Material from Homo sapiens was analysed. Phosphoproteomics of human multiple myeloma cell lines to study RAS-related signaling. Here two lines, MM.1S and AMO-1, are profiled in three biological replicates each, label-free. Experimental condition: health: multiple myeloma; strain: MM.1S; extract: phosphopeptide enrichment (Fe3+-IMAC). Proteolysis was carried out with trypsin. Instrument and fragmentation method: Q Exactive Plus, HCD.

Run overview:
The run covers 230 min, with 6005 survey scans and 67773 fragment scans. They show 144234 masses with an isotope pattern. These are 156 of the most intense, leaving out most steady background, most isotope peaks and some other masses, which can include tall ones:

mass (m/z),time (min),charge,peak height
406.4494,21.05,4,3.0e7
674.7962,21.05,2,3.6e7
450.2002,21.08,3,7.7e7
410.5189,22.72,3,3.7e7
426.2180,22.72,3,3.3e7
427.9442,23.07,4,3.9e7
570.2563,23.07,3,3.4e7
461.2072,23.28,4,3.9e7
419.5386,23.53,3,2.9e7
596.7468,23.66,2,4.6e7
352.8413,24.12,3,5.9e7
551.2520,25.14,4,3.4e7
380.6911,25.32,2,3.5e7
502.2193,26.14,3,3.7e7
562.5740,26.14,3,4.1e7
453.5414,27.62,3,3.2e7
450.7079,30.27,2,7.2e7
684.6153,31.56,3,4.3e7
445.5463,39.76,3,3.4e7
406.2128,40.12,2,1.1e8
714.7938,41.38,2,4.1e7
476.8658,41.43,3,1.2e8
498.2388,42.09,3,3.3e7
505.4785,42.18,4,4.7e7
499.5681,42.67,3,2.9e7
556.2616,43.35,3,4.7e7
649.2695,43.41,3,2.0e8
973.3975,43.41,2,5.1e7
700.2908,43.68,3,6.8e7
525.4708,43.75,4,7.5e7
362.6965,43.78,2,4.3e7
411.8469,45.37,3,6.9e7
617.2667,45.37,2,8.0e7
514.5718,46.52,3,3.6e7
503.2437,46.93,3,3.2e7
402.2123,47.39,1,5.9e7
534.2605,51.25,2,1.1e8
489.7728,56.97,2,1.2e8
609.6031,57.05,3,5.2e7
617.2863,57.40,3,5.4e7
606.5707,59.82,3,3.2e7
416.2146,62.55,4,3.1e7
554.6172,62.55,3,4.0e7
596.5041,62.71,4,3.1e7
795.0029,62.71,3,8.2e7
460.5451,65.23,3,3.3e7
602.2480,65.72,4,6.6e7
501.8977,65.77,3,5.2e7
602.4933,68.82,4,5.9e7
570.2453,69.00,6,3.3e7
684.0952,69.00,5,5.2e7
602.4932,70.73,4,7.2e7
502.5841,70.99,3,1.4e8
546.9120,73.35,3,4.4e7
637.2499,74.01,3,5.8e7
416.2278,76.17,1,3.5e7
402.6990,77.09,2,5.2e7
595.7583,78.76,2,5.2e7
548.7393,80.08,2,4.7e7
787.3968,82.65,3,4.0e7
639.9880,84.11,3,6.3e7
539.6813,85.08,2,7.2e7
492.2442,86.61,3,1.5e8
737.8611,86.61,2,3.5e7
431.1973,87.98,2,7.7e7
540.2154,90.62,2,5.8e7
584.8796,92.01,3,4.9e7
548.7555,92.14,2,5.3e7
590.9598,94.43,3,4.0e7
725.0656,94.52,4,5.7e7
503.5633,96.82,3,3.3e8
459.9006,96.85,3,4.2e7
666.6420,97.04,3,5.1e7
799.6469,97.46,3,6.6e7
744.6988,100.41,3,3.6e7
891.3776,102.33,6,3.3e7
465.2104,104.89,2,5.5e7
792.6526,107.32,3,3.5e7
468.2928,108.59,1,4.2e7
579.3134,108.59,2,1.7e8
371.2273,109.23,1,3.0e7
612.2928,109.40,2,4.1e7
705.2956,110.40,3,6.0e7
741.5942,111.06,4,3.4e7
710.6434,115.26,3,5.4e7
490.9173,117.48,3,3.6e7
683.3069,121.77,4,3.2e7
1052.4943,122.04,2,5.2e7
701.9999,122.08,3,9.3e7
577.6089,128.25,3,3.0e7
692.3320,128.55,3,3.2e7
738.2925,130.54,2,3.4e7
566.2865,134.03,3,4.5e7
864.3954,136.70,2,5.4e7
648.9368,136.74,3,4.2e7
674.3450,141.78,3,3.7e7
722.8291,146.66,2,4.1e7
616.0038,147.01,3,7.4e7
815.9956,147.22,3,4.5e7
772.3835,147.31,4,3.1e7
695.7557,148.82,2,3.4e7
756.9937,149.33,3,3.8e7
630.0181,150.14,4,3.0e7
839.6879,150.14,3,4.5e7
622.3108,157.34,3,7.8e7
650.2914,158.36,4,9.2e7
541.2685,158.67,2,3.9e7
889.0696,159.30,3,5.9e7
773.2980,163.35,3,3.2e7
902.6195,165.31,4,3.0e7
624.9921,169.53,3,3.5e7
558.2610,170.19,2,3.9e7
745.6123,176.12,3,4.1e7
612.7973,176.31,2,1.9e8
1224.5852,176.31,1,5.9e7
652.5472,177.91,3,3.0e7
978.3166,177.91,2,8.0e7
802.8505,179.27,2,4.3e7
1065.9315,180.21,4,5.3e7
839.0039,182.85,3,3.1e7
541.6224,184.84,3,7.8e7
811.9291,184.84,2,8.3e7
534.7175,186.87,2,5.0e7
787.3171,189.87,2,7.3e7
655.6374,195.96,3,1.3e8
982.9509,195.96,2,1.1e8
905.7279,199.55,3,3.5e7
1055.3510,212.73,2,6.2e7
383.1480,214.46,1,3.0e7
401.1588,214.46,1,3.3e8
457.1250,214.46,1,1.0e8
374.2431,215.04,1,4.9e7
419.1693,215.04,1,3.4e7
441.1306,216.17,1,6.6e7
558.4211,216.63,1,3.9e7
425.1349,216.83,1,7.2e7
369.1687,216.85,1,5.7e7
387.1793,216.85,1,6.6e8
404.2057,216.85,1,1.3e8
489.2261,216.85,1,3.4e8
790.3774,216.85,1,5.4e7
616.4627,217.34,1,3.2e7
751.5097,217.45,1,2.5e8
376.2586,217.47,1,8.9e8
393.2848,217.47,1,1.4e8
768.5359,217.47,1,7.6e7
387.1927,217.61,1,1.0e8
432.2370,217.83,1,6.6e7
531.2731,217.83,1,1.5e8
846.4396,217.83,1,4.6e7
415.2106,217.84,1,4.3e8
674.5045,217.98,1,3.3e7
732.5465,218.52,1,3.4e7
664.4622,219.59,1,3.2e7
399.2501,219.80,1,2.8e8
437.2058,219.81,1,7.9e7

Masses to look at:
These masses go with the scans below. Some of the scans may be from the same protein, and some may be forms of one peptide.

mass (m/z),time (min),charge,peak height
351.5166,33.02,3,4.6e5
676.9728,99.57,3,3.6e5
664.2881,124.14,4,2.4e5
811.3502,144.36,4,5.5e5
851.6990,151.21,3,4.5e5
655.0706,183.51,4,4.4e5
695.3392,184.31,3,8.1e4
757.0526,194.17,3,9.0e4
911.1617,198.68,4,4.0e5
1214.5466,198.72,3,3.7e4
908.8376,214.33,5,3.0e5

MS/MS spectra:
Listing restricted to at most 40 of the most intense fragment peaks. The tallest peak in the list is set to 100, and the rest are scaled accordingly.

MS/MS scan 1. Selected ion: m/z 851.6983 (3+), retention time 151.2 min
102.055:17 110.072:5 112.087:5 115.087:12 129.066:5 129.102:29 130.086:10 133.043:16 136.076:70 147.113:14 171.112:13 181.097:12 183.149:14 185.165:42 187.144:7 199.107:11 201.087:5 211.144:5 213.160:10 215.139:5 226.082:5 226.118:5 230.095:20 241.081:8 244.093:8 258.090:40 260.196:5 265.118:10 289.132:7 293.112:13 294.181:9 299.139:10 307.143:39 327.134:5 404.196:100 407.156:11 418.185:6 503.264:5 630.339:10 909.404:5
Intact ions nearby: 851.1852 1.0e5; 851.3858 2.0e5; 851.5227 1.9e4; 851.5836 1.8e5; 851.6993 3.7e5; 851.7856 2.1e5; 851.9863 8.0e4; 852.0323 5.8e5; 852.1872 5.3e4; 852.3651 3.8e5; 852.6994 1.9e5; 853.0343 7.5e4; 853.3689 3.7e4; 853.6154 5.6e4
Assignments:
147.113 → y1 +K
307.143 → y2 +C[+57.0215]
404.196 → y3 +P
503.264 → y4 +V
909.404 → y7 +YEN
213.160 → b2 +VL
630.339 → b5 +C[+57.0215]TR
129.102 → y1-H2O
130.086 → y1-NH3
289.132 → y2-H2O
185.165 → a2
201.087 → AE internal
226.082 → EN-H2O internal
230.095 → PC[+57.0215]-CO internal
244.093 → EN internal
258.090 → PC[+57.0215] internal
265.118 → EY-CO internal
293.112 → EY internal
299.139 → YY-CO internal
327.134 → YY internal
407.156 → YEN internal
418.185 → C[+57.0215]TR internal
102.055 → imm E
112.087 → imm R-NH3
133.043 → imm C(cam)
136.076 → imm Y
Candidates:
1) VLC[+57.0215]TRPSGNS[+79.9663]AEEYYENVPC[+57.0215]K [uncertain]
2) VLC[+57.0215]TRPS[+79.9663]GNSAEEYYENVPC[+57.0215]K [outside chance]
3) VLC[+57.0215]TRPSGNSAEEY[+79.9663]YENVPC[+57.0215]K [outside chance]
Localization is not certain.
From: Germinal center-associated signaling and motility protein (GCSAM, Q8N6F7)

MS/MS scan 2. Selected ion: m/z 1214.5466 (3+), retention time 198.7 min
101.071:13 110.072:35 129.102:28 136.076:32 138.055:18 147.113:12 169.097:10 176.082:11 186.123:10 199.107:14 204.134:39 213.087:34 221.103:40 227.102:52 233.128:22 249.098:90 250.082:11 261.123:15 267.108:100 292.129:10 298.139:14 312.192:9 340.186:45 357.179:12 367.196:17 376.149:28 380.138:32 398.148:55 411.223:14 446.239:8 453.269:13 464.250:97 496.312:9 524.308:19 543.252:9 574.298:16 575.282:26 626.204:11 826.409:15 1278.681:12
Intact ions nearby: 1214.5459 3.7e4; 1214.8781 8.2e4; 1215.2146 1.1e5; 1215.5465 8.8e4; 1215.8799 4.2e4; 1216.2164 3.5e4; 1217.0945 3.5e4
Assignments:
147.113 → y1 +K
204.134 → y2 +G
367.196 → y3 +Y
464.250 → y4 +P
826.409 → y7 +AYQ
1278.681 → y11
267.108 → b2 +EH
398.148 → b3 +M
129.102 → y1-H2O
186.123 → y2-H2O
446.239 → y4-H2O
575.282 → y5-NH3
249.098 → b2-H2O
380.138 → b3-H2O
626.204 → b5-H2O
169.097 → AP internal
199.107 → PE-CO internal
213.087 → PD internal
227.102 → PE internal
233.128 → PY-CO internal
261.123 → PY internal
292.129 → YQ internal
298.139 → APE internal
340.186 → PEI internal
376.149 → PDY internal
411.223 → IAPE internal
453.269 → PEII internal
524.308 → PEIIA internal
101.071 → imm Q
110.072 → imm H
136.076 → imm Y
Candidates:
1) EHMMDGVTTRTFC[+57.0215]GT[+79.9663]PDYIAPEIIAYQPYGK [uncertain]
2) EHMMDGVT[+79.9663]TRTFC[+57.0215]GTPDYIAPEIIAYQPYGK [outside chance]
3) EHMMDGVTTRT[+79.9663]FC[+57.0215]GTPDYIAPEIIAYQPYGK [outside chance]
4) EHMMDGVTT[+79.9663]RTFC[+57.0215]GTPDYIAPEIIAYQPYGK [outside chance]
Localization is not certain.
From: Protein kinase C alpha type (PRKCA, P17252)

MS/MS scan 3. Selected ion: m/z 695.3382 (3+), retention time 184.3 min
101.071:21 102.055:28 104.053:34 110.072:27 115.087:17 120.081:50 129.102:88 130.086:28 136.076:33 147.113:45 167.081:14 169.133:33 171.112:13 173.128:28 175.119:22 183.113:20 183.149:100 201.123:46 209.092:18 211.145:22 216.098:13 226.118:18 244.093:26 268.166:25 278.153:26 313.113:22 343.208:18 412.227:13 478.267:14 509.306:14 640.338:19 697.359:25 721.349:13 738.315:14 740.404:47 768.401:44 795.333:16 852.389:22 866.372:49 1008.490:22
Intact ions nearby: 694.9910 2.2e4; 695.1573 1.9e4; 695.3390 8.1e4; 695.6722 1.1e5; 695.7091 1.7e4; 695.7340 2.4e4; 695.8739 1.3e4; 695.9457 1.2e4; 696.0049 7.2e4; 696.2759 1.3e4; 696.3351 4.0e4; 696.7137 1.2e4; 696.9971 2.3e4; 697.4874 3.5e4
Assignments:
147.113 → y1 +K
278.153 → y2 +M
478.267 → y4 +SL
721.349 → y6 +DQ
852.389 → y7 +M
1008.490 → y9 +GV
343.208 → b3 +VSR
738.315 → b6 +S[+79.9663]LD
795.333 → b7 +G
866.372 → b8 +A
129.102 → y1-H2O
130.086 → y1-NH3
412.227 → b4-H3PO4
640.338 → b6-H3PO4
697.359 → b7-H3PO4
768.401 → b8-H3PO4
226.118 → GAP internal
244.093 → DGA internal
268.166 → PIG internal
101.071 → imm Q
104.053 → imm M
Candidates:
1) VSRS[+79.9663]LDGAPIGVMDQSLMK [favoured]
2) VS[+79.9663]RSLDGAPIGVMDQSLMK [outside chance]
Localization is not certain.
From: Band 4.1-like protein 2 (EPB41L2, O43491)

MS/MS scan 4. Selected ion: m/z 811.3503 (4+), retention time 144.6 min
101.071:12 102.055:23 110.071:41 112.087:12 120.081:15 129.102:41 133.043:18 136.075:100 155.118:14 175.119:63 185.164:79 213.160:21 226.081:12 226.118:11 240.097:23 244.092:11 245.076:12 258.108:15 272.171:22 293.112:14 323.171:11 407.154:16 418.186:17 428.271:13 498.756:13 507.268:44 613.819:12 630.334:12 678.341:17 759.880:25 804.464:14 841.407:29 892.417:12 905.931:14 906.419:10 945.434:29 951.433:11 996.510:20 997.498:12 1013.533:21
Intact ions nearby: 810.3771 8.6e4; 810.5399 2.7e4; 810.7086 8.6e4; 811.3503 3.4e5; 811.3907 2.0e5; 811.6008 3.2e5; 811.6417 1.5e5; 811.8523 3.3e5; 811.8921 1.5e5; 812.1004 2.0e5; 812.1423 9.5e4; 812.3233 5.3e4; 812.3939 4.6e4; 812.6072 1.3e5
Assignments:
175.119 → y1 +R
272.171 → y2 +P
428.271 → y3 +R
1013.533 → y8
507.268 → y8++
613.819 → y10++ +NV
678.341 → y11++ +E
759.880 → y12++ +Y
841.407 → y13++ +Y
905.931 → y14++ +E
213.160 → b2 +VL
630.334 → b5 +C[+57.0215]TR
996.510 → y8-NH3
498.756 → y8-NH3++
185.164 → a2
226.081 → EN-H2O internal
244.092 → EN internal
293.112 → EY internal
407.154 → YEN internal
418.186 → C[+57.0215]TR internal
102.055 → imm E
112.087 → imm R-NH3
133.043 → imm C(cam)
136.075 → imm Y
Candidates:
1) VLC[+57.0215]TRPS[+79.9663]GNS[+79.9663]AEEYYENVPC[+57.0215]KAERPR [favoured]
2) VLC[+57.0215]T[+79.9663]RPSGNS[+79.9663]AEEYYENVPC[+57.0215]KAERPR [outside chance]
Localization is not certain.
From: Germinal center-associated signaling and motility protein (GCSAM, Q8N6F7)

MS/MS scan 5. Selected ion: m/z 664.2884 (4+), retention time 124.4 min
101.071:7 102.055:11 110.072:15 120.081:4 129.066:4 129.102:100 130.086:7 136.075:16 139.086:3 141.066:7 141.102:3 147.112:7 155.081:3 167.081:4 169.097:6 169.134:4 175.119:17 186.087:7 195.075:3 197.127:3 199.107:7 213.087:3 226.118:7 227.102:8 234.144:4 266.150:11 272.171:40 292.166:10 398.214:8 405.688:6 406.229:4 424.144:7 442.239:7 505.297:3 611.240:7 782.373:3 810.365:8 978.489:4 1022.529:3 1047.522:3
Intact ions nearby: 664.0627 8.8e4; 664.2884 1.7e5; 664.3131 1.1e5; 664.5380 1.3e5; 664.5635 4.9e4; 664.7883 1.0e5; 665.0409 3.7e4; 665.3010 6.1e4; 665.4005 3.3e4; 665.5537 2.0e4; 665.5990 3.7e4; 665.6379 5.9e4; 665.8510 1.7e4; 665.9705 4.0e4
Assignments:
175.119 → y1 +R
272.171 → y2 +P
810.365 → b8
405.688 → b8++
1022.529 → b10 +IV
442.239 → y4-H3PO4
782.373 → a8
102.055 → imm E
110.072 → imm H
136.075 → imm Y
Candidates:
1) AKTDHGAEIVYKS[+79.9663]PVVS[+79.9663]GDTS[+79.9663]PR [outside chance]
2) AKTDHGAEIVY[+79.9663]KS[+79.9663]PVVSGDTS[+79.9663]PR [outside chance]
Localization is not certain.
From: Microtubule-associated protein tau (MAPT, P10636), if the peptide is right

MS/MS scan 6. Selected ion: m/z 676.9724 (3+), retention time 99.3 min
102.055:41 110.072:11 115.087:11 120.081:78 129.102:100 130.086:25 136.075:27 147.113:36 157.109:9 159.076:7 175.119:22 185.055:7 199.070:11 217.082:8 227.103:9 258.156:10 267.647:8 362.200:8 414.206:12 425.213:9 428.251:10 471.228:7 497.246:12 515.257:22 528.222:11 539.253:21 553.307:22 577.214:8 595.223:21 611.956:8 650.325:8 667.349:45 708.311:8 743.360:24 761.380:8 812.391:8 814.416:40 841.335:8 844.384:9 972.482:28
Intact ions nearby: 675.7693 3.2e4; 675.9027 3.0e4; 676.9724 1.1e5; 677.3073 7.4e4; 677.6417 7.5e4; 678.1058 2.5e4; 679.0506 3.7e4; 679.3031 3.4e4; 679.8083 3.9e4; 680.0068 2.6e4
Assignments:
147.113 → y1 +K
553.307 → y4 +SYR
667.349 → y5 +N
814.416 → y6 +F
972.482 → y8 +GT
258.156 → b2 +RT
841.335 → b7
129.102 → y1-H2O
130.086 → y1-NH3
650.325 → y5-NH3
414.206 → b4-H3PO4
515.257 → b5-H3PO4
595.223 → b5-H2O
708.311 → b6-H2O
743.360 → b7-H3PO4
159.076 → GT internal
199.070 → SE-H2O internal
217.082 → SE internal
102.055 → imm E
120.081 → imm F
136.075 → imm Y
Candidates:
1) RTS[+79.9663]STLDSEGTFNSYRK [uncertain]
2) RTSS[+79.9663]TLDSEGTFNSYRK [outside chance]
3) RTSST[+79.9663]LDSEGTFNSYRK [outside chance]
4) RT[+79.9663]SSTLDSEGTFNSYRK [outside chance]
Localization is not certain.
From: TBC1 domain family member 5 (TBC1D5, Q92609)

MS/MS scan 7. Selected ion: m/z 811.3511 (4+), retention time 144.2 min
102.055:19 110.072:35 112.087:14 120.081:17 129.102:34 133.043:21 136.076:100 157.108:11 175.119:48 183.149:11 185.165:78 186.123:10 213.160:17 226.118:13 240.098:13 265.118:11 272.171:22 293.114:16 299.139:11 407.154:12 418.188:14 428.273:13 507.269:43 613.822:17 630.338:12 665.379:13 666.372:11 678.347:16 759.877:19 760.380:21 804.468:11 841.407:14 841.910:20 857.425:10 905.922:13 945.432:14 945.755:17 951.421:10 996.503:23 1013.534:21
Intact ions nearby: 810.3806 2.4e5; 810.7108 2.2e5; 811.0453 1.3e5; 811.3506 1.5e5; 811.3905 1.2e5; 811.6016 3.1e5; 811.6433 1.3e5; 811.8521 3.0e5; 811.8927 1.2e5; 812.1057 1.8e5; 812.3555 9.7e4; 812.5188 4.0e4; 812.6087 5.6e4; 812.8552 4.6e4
Assignments:
175.119 → y1 +R
272.171 → y2 +P
428.273 → y3 +R
1013.534 → y8
507.269 → y8++
613.822 → y10++ +NV
678.347 → y11++ +E
759.877 → y12++ +Y
841.407 → y13++ +Y
905.922 → y14++ +E
213.160 → b2 +VL
630.338 → b5 +C[+57.0215]TR
951.421 → b8 +PS[+79.9663]G
157.108 → y1-H2O
996.503 → y8-NH3
185.165 → a2
265.118 → EY-CO internal
293.114 → EY internal
407.154 → YEN internal
418.188 → C[+57.0215]TR internal
102.055 → imm E
112.087 → imm R-NH3
133.043 → imm C(cam)
136.076 → imm Y
760.380 → y12++ isotope
841.910 → y13++ isotope
Candidates:
1) VLC[+57.0215]TRPS[+79.9663]GNS[+79.9663]AEEYYENVPC[+57.0215]KAERPR [probable]
From: Germinal center-associated signaling and motility protein (GCSAM, Q8N6F7)

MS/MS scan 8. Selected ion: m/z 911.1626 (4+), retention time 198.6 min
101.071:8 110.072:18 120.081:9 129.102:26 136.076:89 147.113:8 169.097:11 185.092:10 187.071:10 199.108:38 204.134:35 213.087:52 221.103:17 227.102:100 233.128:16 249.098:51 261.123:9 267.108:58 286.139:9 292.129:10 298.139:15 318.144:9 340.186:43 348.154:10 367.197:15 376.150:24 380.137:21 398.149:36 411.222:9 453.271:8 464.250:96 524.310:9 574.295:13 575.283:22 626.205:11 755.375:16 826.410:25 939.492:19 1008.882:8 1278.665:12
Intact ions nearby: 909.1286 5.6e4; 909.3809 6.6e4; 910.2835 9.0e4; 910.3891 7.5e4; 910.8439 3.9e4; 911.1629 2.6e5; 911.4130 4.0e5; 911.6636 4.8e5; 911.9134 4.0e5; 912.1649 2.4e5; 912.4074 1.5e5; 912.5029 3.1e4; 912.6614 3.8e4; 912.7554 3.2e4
Assignments:
147.113 → y1 +K
204.134 → y2 +G
367.197 → y3 +Y
464.250 → y4 +P
755.375 → y6 +YQ
826.410 → y7 +A
939.492 → y8 +I
1278.665 → y11 +PEI
267.108 → b2 +EH
398.149 → b3 +M
1008.882 → b17++
129.102 → y1-H2O
575.283 → y5-NH3
249.098 → b2-H2O
380.137 → b3-H2O
626.205 → b5-H2O
169.097 → AP internal
185.092 → PD-CO internal
199.108 → PE-CO internal
213.087 → PD internal
227.102 → PE internal
233.128 → PY-CO internal
261.123 → PY internal
292.129 → YQ internal
298.139 → APE internal
318.144 → PYG internal
340.186 → PEI internal
376.150 → PDY internal
411.222 → IAPE internal
453.271 → PEII internal
524.310 → PEIIA internal
101.071 → imm Q
110.072 → imm H
120.081 → imm F
136.076 → imm Y
Candidates:
1) EHMMDGVTTRTFC[+57.0215]GT[+79.9663]PDYIAPEIIAYQPYGK [uncertain]
2) EHMMDGVT[+79.9663]TRTFC[+57.0215]GTPDYIAPEIIAYQPYGK [outside chance]
3) EHMMDGVTT[+79.9663]RTFC[+57.0215]GTPDYIAPEIIAYQPYGK [outside chance]
4) EHMMDGVTTRT[+79.9663]FC[+57.0215]GTPDYIAPEIIAYQPYGK [outside chance]
Localization is not certain.
From: Protein kinase C alpha type (PRKCA, P17252)

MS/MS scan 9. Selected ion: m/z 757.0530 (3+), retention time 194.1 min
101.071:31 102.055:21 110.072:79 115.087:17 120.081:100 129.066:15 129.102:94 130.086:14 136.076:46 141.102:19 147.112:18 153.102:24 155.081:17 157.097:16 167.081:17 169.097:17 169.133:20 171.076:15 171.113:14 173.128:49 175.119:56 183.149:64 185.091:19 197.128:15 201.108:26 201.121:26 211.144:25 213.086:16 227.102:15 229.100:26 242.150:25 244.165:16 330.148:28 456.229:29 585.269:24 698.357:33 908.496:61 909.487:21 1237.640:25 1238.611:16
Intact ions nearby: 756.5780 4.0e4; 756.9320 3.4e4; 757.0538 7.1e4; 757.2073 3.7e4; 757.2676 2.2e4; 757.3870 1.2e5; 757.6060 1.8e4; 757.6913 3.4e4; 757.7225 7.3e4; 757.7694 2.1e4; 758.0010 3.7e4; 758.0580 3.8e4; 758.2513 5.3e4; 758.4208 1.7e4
Assignments:
175.119 → y1 +R
456.229 → y4 +GSH
585.269 → y5 +E
698.357 → y6 +L
908.496 → y8 +PI
1237.640 → y11 +PMT
242.150 → b2 +IQ
330.148 → PMT internal
101.071 → imm Q
102.055 → imm E
110.072 → imm H
Candidates:
1) IQQALTS[+79.9663]PLPMTPILEGSHR [favoured]
2) IQQALT[+79.9663]SPLPMTPILEGSHR [outside chance]
Localization is not certain.
From: Phosphatase and actin regulator 4 (PHACTR4, Q8IZ21)

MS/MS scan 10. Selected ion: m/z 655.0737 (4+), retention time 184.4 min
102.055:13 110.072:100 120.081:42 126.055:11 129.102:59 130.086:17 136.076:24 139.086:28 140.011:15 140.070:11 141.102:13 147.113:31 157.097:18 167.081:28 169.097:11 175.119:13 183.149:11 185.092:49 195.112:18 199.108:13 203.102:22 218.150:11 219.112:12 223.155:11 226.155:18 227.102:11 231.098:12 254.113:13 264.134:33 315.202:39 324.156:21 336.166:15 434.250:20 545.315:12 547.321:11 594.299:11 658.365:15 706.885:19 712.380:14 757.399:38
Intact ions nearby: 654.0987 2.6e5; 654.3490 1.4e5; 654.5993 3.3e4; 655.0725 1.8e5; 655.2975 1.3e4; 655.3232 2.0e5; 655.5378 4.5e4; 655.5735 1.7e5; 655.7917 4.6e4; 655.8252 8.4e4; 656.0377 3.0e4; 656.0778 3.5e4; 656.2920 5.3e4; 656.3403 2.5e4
Assignments:
147.113 → y1 +K
218.150 → y2 +A
315.202 → y3 +P
594.299 → y10++
185.092 → b2 +SP
129.102 → y1-H2O
130.086 → y1-NH3
545.315 → y10-H3PO4++
706.885 → y13-H3PO4++
167.081 → b2-H2O
254.113 → b3-H2O
157.097 → a2
141.102 → PA-CO internal
169.097 → PA internal
195.112 → PP internal
199.108 → PE-CO internal
227.102 → PE internal
324.156 → PPE internal
102.055 → imm E
110.072 → imm H
120.081 → imm F
Candidates:
1) SPSPPLPT[+79.9663]HIPPEPPRT[+79.9663]PPFPAK [uncertain]
2) SPS[+79.9663]PPLPTHIPPEPPRT[+79.9663]PPFPAK [uncertain]
3) S[+79.9663]PSPPLPTHIPPEPPRT[+79.9663]PPFPAK [outside chance]
Localization is not certain.
From: Phosphatase and actin regulator 4 (PHACTR4, Q8IZ21)

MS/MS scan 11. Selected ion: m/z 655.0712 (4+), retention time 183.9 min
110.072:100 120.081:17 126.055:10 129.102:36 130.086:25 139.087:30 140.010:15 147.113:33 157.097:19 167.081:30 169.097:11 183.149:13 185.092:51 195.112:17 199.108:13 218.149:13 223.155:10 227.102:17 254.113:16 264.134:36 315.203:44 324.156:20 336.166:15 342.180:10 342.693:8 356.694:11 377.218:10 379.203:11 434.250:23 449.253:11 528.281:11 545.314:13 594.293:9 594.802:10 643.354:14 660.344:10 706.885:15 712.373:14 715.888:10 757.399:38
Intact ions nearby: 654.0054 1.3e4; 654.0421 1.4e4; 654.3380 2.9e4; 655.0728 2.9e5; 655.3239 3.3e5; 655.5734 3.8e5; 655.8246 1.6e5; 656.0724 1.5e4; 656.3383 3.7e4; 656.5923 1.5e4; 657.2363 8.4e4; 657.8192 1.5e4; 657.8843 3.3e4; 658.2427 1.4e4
Assignments:
147.113 → y1 +K
218.149 → y2 +A
315.203 → y3 +P
185.092 → b2 +SP
129.102 → y1-H2O
130.086 → y1-NH3
545.314 → y10-H3PO4++
706.885 → y13-H3PO4++
167.081 → b2-H2O
254.113 → b3-H3PO4
157.097 → a2
169.097 → PA internal
195.112 → PP internal
199.108 → PT internal
227.102 → PE internal
324.156 → PPE internal
336.166 → PTH internal
342.180 → PPF internal
449.253 → LPTH internal
643.354 → PPLPTH internal
110.072 → imm H
120.081 → imm F
Candidates:
1) SPS[+79.9663]PPLPTHIPPEPPRT[+79.9663]PPFPAK [uncertain]
2) S[+79.9663]PSPPLPTHIPPEPPRT[+79.9663]PPFPAK [outside chance]
3) SPSPPLPT[+79.9663]HIPPEPPRT[+79.9663]PPFPAK [outside chance]
Localization is not certain.
From: Phosphatase and actin regulator 4 (PHACTR4, Q8IZ21)

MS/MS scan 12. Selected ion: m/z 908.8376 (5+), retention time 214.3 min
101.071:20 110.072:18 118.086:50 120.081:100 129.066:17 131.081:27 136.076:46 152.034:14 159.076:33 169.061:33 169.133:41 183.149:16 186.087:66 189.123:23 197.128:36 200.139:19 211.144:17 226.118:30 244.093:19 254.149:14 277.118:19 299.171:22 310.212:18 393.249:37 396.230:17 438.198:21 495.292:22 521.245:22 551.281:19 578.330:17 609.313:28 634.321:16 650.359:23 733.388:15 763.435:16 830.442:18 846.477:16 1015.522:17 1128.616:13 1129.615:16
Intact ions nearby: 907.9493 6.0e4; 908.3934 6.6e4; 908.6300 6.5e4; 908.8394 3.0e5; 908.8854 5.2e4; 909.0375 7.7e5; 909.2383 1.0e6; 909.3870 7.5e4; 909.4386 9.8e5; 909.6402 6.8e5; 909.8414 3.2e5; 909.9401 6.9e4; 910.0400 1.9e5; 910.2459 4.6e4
Assignments:
118.086 → y1 +V
189.123 → y2 +A
186.087 → b2 +GQ
495.292 → b5 +PVL
846.477 → y8-H3PO4
169.061 → b2-NH3
578.330 → b6-H3PO4
1015.522 → b10-H3PO4
1128.616 → b11-H3PO4
169.133 → PV-CO internal
183.149 → PI-CO internal
197.128 → PV internal
211.144 → PI internal
226.118 → QP internal
244.093 → DQ internal
277.118 → FE internal
299.171 → IAN internal
310.212 → PVL internal
438.198 → PPDQ internal
551.281 → PPDQL internal
609.313 → PQFVH internal
101.071 → imm Q
110.072 → imm H
120.081 → imm F
136.076 → imm Y
1129.615 → b11-H3PO4 isotope
Candidates:
1) GQPVLT[+79.9663]PPDQLVIANIDQSDFEGFSYVNPQFVHPILQS[+79.9663]AV [uncertain]
From: Protein kinase C alpha type (PRKCA, P17252), if the peptide is right

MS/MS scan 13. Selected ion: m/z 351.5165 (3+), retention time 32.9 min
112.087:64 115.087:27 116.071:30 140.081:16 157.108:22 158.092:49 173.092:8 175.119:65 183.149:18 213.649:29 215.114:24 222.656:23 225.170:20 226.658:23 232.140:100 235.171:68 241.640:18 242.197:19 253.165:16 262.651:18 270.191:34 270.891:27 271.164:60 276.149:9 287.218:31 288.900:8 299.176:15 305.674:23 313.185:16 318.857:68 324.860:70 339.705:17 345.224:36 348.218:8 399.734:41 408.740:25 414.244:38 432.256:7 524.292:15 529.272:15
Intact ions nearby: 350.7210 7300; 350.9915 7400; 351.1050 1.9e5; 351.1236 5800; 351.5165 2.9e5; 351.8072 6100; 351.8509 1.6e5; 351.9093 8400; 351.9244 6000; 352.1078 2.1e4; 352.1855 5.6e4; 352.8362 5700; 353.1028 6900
Assignments:
175.119 → y1 +R
232.140 → y2 +G
345.224 → y3 +L
270.191 → b2 +RL
213.649 → b3++ +R
271.164 → b4++ +D
157.108 → y1-H2O
158.092 → y1-NH3
215.114 → y2-NH3
414.244 → y4-H3PO4
529.272 → y5-H3PO4
399.734 → y7-H3PO4++
253.165 → b2-NH3
524.292 → b4-NH3
262.651 → b4-NH3++
305.674 → b5-H3PO4++
242.197 → a2
318.857 → parent-H3PO4+++
112.087 → imm R-NH3
Candidates:
1) RLRDS[+79.9663]LGR [secure]
From: Complex I assembly factor ACAD9, mitochondrial (ACAD9, Q9H845)

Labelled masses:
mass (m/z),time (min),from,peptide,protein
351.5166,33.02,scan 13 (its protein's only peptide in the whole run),RLRDS[+79.9663]LGR,ACAD9 (rests on one peptide)
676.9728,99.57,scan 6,RTS[+79.9663]STLDSEGTFNSYRK (site uncertain),TBC1D5
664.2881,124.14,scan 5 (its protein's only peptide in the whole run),AKTDHGAEIVYKS[+79.9663]PVVS[+79.9663]GDTS[+79.9663]PR (only a guess),"MAPT, if the peptide is right (rests on one peptide)"
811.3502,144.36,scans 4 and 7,VLC[+57.0215]TRPS[+79.9663]GNS[+79.9663]AEEYYENVPC[+57.0215]KAERPR,GCSAM
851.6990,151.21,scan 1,VLC[+57.0215]TRPSGNS[+79.9663]AEEYYENVPC[+57.0215]K (site uncertain),GCSAM
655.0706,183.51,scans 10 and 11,SPS[+79.9663]PPLPTHIPPEPPRT[+79.9663]PPFPAK (site uncertain),PHACTR4
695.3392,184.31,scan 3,VSRS[+79.9663]LDGAPIGVMDQSLMK (site uncertain),EPB41L2
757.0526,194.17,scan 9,IQQALTS[+79.9663]PLPMTPILEGSHR (site uncertain),PHACTR4
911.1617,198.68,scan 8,EHMMDGVTTRTFC[+57.0215]GT[+79.9663]PDYIAPEIIAYQPYGK (site uncertain),PRKCA
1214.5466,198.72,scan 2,EHMMDGVTTRTFC[+57.0215]GT[+79.9663]PDYIAPEIIAYQPYGK (site uncertain),PRKCA
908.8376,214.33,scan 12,GQPVLT[+79.9663]PPDQLVIANIDQSDFEGFSYVNPQFVHPILQS[+79.9663]AV (uncertain),"PRKCA, if the peptide is right"

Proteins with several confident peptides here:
- Scans 1, 4 and 7: 2 peptides of Germinal center-associated signaling and motility protein (GCSAM, Q8N6F7). These scans cover residues 93-118 of its 178 residues.
- Scans 9, 10 and 11: 2 peptides of Phosphatase and actin regulator 4 (PHACTR4, Q8IZ21). These scans cover residues 342-364 and 421-440 of its 702 residues.